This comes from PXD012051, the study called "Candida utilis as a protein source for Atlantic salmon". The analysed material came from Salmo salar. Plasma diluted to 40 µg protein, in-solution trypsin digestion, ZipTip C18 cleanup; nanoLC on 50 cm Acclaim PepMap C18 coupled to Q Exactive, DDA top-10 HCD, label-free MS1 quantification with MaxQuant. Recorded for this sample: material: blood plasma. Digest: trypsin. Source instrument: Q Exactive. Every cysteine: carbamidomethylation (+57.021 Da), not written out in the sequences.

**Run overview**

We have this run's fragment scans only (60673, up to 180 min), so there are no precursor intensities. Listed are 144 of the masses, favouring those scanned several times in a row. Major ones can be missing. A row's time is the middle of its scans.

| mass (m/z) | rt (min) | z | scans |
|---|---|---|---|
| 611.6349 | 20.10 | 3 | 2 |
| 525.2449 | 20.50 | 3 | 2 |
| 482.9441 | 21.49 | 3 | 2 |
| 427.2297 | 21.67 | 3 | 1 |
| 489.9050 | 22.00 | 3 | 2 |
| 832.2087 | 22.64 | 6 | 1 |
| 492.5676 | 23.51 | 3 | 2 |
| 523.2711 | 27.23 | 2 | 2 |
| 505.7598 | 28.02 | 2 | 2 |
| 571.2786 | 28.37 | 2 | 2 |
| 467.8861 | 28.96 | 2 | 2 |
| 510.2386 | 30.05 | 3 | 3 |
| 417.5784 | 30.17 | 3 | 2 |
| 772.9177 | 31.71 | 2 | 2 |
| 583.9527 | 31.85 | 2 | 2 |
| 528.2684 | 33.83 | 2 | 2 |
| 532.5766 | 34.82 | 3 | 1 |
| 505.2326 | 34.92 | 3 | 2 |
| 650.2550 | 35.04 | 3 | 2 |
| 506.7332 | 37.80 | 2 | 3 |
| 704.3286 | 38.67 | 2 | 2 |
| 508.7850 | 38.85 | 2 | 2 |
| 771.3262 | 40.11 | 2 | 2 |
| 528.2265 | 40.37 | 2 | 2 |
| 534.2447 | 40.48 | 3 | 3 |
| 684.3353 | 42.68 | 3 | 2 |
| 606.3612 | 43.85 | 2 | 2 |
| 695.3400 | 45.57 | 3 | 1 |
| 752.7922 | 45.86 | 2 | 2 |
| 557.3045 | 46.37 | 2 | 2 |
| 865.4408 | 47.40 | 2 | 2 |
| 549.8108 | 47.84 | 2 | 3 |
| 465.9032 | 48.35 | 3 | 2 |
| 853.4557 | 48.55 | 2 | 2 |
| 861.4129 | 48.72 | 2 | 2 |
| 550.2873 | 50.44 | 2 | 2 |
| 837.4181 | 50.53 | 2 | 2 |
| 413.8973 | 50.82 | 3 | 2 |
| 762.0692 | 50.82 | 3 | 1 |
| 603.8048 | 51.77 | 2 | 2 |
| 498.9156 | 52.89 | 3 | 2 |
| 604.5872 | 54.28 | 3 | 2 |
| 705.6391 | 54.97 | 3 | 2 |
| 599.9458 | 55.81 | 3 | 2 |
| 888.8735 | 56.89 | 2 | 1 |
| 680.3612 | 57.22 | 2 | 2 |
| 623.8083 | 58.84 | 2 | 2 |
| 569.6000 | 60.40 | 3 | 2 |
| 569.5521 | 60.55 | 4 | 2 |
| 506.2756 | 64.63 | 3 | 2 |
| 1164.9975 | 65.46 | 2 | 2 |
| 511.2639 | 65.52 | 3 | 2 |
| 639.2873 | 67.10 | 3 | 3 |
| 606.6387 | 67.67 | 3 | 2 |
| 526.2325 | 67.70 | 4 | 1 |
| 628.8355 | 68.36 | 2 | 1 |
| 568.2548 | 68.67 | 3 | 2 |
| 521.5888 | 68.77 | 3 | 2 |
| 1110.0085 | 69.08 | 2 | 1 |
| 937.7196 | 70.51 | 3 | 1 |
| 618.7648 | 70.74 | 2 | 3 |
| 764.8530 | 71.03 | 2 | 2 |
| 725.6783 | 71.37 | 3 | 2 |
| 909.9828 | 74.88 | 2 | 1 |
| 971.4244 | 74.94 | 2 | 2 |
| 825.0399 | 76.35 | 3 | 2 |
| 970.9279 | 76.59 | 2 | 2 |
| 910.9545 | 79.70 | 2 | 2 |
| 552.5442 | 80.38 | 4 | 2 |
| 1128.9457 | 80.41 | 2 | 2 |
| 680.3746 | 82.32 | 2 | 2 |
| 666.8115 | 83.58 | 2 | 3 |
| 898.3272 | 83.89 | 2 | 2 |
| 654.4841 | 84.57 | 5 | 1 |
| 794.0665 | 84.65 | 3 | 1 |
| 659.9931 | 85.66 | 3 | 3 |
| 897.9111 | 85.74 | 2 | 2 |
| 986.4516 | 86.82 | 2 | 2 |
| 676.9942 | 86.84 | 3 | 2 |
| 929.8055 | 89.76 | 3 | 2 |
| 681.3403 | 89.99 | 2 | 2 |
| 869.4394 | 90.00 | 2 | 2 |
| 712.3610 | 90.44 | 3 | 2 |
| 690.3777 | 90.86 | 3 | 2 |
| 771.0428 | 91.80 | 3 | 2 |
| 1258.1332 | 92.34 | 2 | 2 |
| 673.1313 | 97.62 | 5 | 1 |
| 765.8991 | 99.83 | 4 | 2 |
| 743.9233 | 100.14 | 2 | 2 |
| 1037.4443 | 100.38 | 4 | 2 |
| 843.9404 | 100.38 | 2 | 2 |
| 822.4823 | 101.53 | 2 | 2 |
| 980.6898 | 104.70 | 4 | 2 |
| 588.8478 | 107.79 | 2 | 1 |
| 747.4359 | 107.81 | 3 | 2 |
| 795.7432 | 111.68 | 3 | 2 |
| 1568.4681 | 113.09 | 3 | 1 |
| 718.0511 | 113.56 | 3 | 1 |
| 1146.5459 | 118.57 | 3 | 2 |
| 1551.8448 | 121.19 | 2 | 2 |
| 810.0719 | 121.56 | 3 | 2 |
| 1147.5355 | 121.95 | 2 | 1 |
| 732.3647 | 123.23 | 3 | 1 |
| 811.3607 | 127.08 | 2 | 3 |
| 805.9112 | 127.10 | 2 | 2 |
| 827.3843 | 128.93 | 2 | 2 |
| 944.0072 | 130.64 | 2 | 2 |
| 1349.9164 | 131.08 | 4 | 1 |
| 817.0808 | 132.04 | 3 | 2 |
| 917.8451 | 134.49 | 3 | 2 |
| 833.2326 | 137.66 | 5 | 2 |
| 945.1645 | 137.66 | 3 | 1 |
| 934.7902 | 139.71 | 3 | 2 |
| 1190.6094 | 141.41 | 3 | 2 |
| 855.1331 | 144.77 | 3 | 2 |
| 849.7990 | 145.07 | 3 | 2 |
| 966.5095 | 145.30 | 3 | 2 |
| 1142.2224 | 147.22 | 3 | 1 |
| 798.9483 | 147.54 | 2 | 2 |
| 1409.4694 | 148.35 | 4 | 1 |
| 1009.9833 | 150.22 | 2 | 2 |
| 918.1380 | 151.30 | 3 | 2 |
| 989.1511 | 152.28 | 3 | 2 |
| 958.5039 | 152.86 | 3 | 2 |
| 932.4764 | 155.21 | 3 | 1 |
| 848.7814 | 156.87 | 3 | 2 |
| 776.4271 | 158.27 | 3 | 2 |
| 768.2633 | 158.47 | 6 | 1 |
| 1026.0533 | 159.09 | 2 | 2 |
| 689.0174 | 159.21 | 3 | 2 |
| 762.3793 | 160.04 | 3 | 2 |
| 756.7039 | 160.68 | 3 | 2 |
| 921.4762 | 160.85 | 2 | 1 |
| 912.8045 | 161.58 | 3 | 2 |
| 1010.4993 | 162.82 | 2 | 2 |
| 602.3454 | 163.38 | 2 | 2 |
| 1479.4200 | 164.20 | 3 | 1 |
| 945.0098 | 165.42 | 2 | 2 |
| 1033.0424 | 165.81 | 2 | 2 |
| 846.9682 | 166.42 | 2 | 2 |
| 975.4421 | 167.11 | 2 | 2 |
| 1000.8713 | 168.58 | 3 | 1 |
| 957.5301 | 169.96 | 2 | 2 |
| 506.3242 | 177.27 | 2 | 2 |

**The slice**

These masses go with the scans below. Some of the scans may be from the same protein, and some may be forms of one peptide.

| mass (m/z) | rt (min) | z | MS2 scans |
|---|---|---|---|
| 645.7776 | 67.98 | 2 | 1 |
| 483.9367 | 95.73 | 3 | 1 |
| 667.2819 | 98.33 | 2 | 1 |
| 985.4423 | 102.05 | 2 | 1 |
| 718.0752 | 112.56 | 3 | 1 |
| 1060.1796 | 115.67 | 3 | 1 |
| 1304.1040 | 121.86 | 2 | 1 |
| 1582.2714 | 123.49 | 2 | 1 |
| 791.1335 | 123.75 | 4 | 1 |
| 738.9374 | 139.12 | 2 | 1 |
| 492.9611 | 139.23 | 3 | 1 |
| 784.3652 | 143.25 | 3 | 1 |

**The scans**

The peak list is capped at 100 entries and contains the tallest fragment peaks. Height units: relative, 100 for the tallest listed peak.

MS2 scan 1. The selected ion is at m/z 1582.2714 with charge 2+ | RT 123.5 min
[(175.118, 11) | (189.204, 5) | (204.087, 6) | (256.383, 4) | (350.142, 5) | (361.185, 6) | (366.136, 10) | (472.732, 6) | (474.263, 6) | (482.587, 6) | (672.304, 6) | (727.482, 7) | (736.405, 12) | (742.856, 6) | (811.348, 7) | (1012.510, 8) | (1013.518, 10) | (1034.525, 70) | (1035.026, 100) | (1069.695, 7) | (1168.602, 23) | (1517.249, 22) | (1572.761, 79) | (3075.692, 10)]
ID: EGQSYLLMGDTANLIQSGDRFEYVLGER selected as M+2 - strong, 85%; or none of these - very weak, 15%
Marked peaks:
- 1035.026: y(18)(2+) iso1
- 1572.761: parent-NH3(2+)
- 1034.525: y(18)(2+)
- 1168.602: y(9)
- 736.405: y(6)
- 175.118: y(1)
- 1013.518: y(8) iso1
- 1012.510: y(8)
- 361.185: y(3)
- 474.263: y(4)

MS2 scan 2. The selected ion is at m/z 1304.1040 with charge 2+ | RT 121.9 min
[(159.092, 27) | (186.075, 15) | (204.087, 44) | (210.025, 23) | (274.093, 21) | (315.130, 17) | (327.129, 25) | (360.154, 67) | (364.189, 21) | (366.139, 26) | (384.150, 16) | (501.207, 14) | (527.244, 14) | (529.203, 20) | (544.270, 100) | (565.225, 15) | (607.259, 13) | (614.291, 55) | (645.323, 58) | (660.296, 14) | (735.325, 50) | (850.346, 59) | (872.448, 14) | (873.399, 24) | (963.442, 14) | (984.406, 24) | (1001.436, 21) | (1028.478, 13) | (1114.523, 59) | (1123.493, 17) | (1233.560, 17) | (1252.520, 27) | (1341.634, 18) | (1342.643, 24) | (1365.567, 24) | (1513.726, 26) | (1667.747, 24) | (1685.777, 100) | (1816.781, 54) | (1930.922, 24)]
ID: EGQSYLLMGDTANLIQSGDRFEY - strong, 90%
Marked peaks:
- 1685.777: y(15)
- 1114.523: y(9)
- 614.291: y(4)
- 1816.781: y(16)
- 1513.726: y(13)
- 984.406: y(8)-NH3
- 1667.747: y(15)-H2O
- 1342.643: y(11) iso1
- 1001.436: y(8)
- 364.189: internal SYL
- 1341.634: y(11)
- 315.130: b(3)
- 384.150: b(4)-H2O
- 565.225: b(5)
- 660.296: b(6)-H2O

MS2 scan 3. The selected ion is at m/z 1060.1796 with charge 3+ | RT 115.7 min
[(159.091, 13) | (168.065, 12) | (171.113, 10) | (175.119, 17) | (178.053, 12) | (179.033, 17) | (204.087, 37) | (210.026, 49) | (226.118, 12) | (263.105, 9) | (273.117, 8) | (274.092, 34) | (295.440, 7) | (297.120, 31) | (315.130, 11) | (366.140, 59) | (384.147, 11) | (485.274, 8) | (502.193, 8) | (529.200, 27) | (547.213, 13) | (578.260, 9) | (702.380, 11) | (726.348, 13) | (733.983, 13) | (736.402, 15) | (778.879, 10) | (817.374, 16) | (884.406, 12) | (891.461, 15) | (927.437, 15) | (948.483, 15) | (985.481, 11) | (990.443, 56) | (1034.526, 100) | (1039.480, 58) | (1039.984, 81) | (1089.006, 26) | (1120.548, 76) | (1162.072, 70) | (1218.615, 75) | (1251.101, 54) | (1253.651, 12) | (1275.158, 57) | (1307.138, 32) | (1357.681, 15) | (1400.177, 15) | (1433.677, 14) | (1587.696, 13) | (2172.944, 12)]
ID: EGQSYLLM[Oxidation]GDTANLIQSGDRFEYVLGER selected as M+1 - strong, 90%
Marked peaks:
- 1034.526: y(18)(2+)
- 1120.548: y(20)(2+)
- 297.120: b(3)-H2O
- 175.119: y(1)
- 1400.177: b(25)-H2O(2+)
- 736.402: y(6)
- 891.461: y(15)(2+)
- 948.483: y(16)(2+)
- 547.213: b(5)-H2O
- 384.147: b(4)-H2O
- 315.130: b(3)
- 273.117: internal GQS

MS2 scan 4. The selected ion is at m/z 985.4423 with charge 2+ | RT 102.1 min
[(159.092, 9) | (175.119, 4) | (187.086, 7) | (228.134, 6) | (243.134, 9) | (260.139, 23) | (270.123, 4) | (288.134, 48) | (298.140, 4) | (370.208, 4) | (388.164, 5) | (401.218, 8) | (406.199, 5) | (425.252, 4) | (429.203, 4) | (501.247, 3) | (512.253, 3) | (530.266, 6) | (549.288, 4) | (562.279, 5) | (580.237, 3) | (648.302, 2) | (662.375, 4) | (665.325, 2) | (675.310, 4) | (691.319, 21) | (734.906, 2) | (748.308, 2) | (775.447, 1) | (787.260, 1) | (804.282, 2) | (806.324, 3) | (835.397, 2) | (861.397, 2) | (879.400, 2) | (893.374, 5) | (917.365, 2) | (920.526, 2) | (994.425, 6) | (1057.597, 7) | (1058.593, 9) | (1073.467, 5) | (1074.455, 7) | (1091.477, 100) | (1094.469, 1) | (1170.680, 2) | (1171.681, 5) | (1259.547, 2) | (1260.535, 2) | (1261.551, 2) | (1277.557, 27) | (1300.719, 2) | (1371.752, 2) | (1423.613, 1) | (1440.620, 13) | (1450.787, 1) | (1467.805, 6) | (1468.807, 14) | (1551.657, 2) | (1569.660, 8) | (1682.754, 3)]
ID: TWIEYWPTSDECNIR - very strong, 99%
Marked peaks:
- 1091.477: y(9)
- 288.134: b(2)
- 1277.557: y(10)
- 260.139: a(2)
- 691.319: y(5)
- 1440.620: y(11)
- 159.092: immonium W
- 243.134: internal IE
- 401.218: b(3)
- 1569.660: y(12)
- 1074.455: y(9)-NH3
- 228.134: internal NI
- 530.266: b(4)
- 994.425: y(8)
- 406.199: internal IEY
- 1073.467: y(9)-H2O
- 388.164: internal CNI
- 562.279: y(4)
- 893.374: y(7)
- 270.123: b(2)-H2O
- 175.119: y(1)
- 675.310: b(5)-H2O
- 1682.754: y(13)
- 512.253: b(4)-H2O
- 861.397: b(6)-H2O
- 879.400: b(6)
- 1551.657: y(12)-H2O
- 1261.551: b(10)-H2O
- 1260.535: y(10)-NH3
- 1259.547: y(10)-H2O

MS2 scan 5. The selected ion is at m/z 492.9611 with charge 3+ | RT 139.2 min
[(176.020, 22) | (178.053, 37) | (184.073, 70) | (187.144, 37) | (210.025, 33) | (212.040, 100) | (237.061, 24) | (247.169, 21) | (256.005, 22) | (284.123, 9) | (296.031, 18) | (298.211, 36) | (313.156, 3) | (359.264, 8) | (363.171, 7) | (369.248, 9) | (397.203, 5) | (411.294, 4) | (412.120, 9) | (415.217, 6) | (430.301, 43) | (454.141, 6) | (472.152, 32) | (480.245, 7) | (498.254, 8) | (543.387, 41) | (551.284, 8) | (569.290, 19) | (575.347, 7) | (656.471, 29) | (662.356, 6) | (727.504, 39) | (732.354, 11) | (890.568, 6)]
ID: TLEATAYALLALVK - very strong, 99%
Marked peaks:
- 430.301: y(4)
- 543.387: y(5)
- 727.504: y(7)
- 187.144: a(2)
- 298.211: internal ALL
- 656.471: y(6)
- 569.290: b(6)-H2O
- 732.354: b(7)-H2O
- 369.248: internal ALLA
- 359.264: y(3)
- 498.254: b(5)-H2O
- 415.217: b(4)
- 890.568: y(8)
- 397.203: b(4)-H2O
- 411.294: internal LLAL

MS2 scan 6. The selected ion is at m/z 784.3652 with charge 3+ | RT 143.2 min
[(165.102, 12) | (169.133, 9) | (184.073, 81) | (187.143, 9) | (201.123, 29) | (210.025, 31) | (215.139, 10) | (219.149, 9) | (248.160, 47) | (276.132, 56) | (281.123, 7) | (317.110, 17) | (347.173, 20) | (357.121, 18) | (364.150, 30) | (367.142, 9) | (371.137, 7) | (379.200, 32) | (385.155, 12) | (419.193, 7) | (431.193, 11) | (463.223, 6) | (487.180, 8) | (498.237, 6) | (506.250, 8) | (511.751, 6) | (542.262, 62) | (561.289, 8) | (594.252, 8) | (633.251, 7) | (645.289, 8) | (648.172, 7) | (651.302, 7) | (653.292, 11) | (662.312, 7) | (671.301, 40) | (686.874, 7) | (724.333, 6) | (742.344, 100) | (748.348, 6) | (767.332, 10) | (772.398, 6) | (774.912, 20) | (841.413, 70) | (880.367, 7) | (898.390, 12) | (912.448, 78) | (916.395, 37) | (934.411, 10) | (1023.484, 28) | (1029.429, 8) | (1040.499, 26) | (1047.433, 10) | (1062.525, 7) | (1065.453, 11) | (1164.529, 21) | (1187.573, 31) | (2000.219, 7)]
ID: GGDSSTQSTIMVFQAVAEYMTK - very strong, 99%
Marked peaks:
- 742.344: y(6)
- 912.448: y(8)
- 841.413: y(7)
- 542.262: y(4)
- 276.132: internal FQ
- 248.160: y(2)
- 671.301: y(5)
- 916.395: b(10)-H2O
- 379.200: y(3)
- 1187.573: y(10)
- 364.150: internal AEY
- 1023.484: y(9)-NH3
- 1040.499: y(9)
- 1164.529: b(12)
- 347.173: internal FQA
- 317.110: b(4)
- 1065.453: b(11)
- 653.292: y(5)-H2O
- 215.139: internal TI
- 934.411: b(10)
- 1047.433: b(11)-H2O
- 187.143: internal TI-CO
- 487.180: b(6)-H2O
- 633.251: b(7)
- 511.751: y(9)-H2O(2+)
- 724.333: y(6)-H2O

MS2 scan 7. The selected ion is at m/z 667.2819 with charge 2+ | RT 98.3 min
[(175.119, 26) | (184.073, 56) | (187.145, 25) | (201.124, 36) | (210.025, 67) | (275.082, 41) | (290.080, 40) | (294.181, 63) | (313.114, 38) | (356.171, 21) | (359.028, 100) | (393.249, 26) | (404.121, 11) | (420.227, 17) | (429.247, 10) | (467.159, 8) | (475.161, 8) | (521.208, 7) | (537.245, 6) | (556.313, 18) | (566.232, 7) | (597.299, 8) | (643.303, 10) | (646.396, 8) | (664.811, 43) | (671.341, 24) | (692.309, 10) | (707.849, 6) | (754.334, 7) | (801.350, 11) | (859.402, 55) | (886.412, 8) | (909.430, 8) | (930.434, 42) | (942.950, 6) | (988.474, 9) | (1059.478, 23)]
ID: [Carbamyl]-ACEAGMDYVFK - strong, 90%
Marked peaks:
- 294.181: y(2)
- 859.402: y(7)
- 930.434: y(8)
- 275.082: b(2)
- 393.249: y(3)
- 671.341: y(5)
- 1059.478: y(9)
- 556.313: y(4)
- 404.121: b(3)
- 475.161: b(4)
- 467.159: internal GMDY

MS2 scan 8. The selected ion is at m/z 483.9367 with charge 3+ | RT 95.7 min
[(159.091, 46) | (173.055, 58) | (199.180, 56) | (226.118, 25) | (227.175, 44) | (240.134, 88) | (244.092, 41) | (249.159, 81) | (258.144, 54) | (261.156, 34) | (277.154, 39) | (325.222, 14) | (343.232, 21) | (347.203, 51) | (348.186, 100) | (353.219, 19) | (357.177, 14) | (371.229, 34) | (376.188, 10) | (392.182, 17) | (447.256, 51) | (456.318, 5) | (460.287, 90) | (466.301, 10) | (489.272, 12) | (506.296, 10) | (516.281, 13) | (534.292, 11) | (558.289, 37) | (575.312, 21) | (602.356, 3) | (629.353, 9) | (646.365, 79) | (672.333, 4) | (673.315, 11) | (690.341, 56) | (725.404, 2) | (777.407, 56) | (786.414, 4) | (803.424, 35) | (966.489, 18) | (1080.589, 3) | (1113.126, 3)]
ID: GSLIIYLDQVSNK - very strong, 99%
Marked peaks:
- 348.186: y(3)
- 240.134: b(3)-H2O
- 249.159: internal IY-CO
- 199.180: internal LI-CO
- 690.341: y(6)
- 258.144: b(3)
- 447.256: y(4)
- 227.175: internal LI
- 244.092: internal DQ
- 277.154: internal IY
- 558.289: y(5)-NH3
- 803.424: y(7)
- 261.156: y(2)
- 371.229: b(4)
- 575.312: y(5)
- 343.232: a(4)
- 353.219: b(4)-H2O
- 966.489: y(8)
- 392.182: internal YLD
- 357.177: internal LDQ
- 673.315: y(6)-NH3
- 466.301: b(5)-H2O
- 672.333: y(6)-H2O
- 725.404: parent(2+)

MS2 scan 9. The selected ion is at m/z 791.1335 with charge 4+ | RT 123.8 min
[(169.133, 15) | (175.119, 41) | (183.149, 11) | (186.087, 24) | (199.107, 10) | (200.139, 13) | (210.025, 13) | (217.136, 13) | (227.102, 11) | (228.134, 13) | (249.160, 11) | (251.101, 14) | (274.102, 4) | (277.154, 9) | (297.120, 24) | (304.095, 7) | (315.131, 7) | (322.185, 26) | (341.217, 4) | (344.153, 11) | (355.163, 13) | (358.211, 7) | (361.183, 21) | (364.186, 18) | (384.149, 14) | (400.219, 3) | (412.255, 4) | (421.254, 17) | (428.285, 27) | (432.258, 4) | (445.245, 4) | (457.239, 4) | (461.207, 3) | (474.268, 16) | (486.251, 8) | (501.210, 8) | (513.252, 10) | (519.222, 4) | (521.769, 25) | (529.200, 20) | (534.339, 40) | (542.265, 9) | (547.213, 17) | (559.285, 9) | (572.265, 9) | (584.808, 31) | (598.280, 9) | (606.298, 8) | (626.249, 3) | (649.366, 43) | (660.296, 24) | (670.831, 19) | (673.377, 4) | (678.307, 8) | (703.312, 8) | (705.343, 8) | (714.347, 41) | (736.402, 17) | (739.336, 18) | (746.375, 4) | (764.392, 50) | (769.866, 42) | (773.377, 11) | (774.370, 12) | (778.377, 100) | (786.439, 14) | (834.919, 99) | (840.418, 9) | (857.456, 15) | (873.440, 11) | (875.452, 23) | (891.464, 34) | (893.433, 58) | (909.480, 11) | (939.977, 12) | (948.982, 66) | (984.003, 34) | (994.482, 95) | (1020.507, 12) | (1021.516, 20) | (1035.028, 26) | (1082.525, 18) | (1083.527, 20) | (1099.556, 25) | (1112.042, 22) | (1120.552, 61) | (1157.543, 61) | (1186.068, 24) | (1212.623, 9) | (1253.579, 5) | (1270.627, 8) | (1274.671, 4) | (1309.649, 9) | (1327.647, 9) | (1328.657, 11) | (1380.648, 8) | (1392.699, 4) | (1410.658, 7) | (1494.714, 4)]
ID: EGQSYLLMGDTANLIQSGDRFEYVLGER - very strong, 99%
Marked peaks:
- 778.377: y(13)(2+)
- 834.919: y(14)(2+)
- 1120.552: y(20)(2+)
- 769.866: y(13)-NH3(2+)
- 175.119: y(1)
- 714.347: y(12)(2+)
- 891.464: y(15)(2+)
- 984.003: y(17)(2+)
- 584.808: y(9)(2+)
- 297.120: b(3)-H2O
- 186.087: internal GQ
- 660.296: b(6)-H2O
- 1186.068: y(21)(2+)
- 1112.042: y(20)-NH3(2+)
- 361.183: y(3)
- 1083.527: y(19)-NH3(2+)
- 670.831: y(11)(2+)
- 364.186: internal SYL
- 736.402: y(6)
- 547.213: b(5)-H2O
- 474.268: y(4)
- 384.149: b(4)-H2O
- 251.101: internal SY
- 228.134: internal NL
- 200.139: internal NL-CO
- 939.977: y(16)-NH3(2+)
- 774.370: b(7)-NH3
- 773.377: b(7)-H2O
- 344.153: y(3)-NH3
- 249.160: internal YL-CO
- 277.154: internal YL
- 705.343: y(12)-H2O(2+)
- 678.307: b(6)
- 1410.658: y(12)-NH3
- 304.095: internal MGD
- 315.131: b(3)
- 457.239: y(4)-NH3
- 274.102: internal GDT
- 341.217: internal NLI
- 412.255: internal ANLI
- 400.219: internal TANL

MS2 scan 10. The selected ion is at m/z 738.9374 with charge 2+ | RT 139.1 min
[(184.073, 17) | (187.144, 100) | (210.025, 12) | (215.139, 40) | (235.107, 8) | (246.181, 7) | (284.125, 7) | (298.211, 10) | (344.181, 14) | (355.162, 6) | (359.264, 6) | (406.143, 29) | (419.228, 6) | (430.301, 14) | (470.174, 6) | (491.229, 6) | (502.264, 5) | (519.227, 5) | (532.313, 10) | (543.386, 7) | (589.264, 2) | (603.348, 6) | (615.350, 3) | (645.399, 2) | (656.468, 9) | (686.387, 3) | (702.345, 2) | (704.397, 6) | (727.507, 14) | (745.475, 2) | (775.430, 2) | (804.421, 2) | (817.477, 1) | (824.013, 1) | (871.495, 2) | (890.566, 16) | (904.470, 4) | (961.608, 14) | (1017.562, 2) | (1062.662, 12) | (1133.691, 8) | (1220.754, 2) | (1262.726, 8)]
The same neutral mass as scan 5, in a different charge state and at about the same time. Shared peaks include scan 5's y(3), y(4), y(5), y(6), y(7) and y(8).
ID: TLEATAYALLALVK - very strong, 99%
Marked peaks:
- 187.144: a(2)
- 215.139: b(2)
- 890.566: y(8)
- 430.301: y(4)
- 344.181: b(3)
- 961.608: y(9)
- 727.507: y(7)
- 1062.662: y(10)
- 298.211: internal ALL
- 656.468: y(6)
- 1133.691: y(11)
- 1262.726: y(12)
- 235.107: internal AY
- 246.181: y(2)
- 543.386: y(5)
- 419.228: internal AYAL
- 359.264: y(3)

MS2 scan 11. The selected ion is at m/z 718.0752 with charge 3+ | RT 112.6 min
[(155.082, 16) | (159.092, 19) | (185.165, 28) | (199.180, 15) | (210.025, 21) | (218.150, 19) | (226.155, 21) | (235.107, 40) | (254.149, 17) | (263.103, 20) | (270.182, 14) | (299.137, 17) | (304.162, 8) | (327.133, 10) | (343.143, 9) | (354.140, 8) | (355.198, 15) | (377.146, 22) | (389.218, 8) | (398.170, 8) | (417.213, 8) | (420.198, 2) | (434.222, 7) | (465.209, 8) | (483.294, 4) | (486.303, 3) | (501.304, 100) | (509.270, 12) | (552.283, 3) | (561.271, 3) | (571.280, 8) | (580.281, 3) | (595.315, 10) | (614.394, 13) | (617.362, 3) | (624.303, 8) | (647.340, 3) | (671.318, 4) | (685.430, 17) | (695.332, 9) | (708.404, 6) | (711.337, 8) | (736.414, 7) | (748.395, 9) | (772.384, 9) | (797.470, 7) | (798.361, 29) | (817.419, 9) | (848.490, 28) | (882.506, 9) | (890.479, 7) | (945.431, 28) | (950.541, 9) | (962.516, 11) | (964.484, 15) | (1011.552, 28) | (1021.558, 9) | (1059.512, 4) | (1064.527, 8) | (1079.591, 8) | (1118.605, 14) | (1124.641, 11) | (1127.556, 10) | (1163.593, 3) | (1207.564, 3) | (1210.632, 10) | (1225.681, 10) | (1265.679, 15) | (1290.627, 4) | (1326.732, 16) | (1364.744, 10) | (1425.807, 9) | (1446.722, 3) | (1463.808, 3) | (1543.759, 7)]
ID: GTGQGVLLVTTLYYAIPKEK selected as M+1 - strong, 90%
Marked peaks:
- 501.304: y(4)
- 848.490: y(7)
- 1011.552: y(8)
- 685.430: y(6)
- 1326.732: y(11)
- 355.198: internal PKE
- 270.182: internal GVL
- 614.394: y(5)
- 1124.641: y(9)
- 1225.681: y(10)
- 327.133: b(4)-NH3
- 595.315: b(7)-H2O
- 1425.807: y(12)
- 398.170: internal YYA
- 708.404: b(8)-H2O
- 483.294: y(4)-H2O

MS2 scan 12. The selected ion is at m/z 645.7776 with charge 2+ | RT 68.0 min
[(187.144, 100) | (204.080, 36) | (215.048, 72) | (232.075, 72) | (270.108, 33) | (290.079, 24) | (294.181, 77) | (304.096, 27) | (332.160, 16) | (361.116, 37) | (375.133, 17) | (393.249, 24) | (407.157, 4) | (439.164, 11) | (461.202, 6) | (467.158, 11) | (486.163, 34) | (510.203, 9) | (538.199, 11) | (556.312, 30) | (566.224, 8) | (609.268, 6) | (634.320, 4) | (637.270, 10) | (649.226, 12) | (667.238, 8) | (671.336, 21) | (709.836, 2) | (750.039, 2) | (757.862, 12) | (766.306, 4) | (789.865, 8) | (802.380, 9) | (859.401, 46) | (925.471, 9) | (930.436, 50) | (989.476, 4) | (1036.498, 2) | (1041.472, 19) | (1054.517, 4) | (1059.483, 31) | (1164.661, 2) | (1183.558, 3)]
Compared with scan 7, this peptide measures about 43.01 Da lighter. Shared peaks include scan 7's y(2), y(3), y(4), y(5), y(7), y(8) and y(9). Moved by the same mass: scan 7's b(2) to 232.075, b(3) to 361.116.
ID: ACEAGMDYVFK - very strong, 99%
Marked peaks:
- 294.181: y(2)
- 232.075: b(2)
- 930.436: y(8)
- 859.401: y(7)
- 361.116: b(3)
- 204.080: a(2)
- 1059.483: y(9)
- 556.312: y(4)
- 304.096: internal GMD
- 290.079: internal CE
- 393.249: y(3)
- 671.336: y(5)
- 1041.472: y(9)-H2O
- 375.133: internal AGMD
- 467.158: internal GMDY
- 637.270: parent-NH3(2+)
- 802.380: y(6)

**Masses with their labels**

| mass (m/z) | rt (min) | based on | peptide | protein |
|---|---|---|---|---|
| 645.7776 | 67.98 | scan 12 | ACEAGMDYVFK | Complement C3 isoform X1 (A0A1S3L7F1) |
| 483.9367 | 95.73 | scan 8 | GSLIIYLDQVSNK | Complement C3 isoform X1 (A0A1S3L7F1) |
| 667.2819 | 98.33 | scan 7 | [Carbamyl]-ACEAGMDYVFK | Complement C3 isoform X1 (A0A1S3L7F1) |
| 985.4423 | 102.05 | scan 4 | TWIEYWPTSDECNIR | Complement C3 isoform X1 (A0A1S3L7F1) |
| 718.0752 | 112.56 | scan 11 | GTGQGVLLVTTLYYAIPKEK selected as M+1 | Complement C3 isoform X1 (A0A1S3L7F1) |
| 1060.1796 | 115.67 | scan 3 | EGQSYLLM[Oxidation]GDTANLIQSGDRFEYVLGER selected as M+1 | Complement C3 isoform X1 (A0A1S3L7F1) |
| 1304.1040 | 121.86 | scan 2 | EGQSYLLMGDTANLIQSGDRFEY | Complement C3 isoform X1 (A0A1S3L7F1) |
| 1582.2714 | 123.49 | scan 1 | EGQSYLLMGDTANLIQSGDRFEYVLGER selected as M+2 | Complement C3 isoform X1 (A0A1S3L7F1) |
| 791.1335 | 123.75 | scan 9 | EGQSYLLMGDTANLIQSGDRFEYVLGER | Complement C3 isoform X1 (A0A1S3L7F1) |
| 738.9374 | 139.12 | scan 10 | TLEATAYALLALVK | Complement C3 isoform X1 (A0A1S3L7F1) |
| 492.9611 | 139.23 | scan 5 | TLEATAYALLALVK | Complement C3 isoform X1 (A0A1S3L7F1) |
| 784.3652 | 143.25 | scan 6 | GGDSSTQSTIMVFQAVAEYMTK | Complement C3 isoform X1 (A0A1S3L7F1) |

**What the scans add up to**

- Scans 1, 2, 3, 4, 5, 6, 7, 8, 9, 10, 11 and 12: 8 peptides of Complement C3 isoform X1 (LOC106564830, A0A1S3L7F1). These scans cover residues 1218-1231, 1253-1274, 1325-1344, 1430-1442, 1524-1534 and 1586-1628 of its 1652 residues.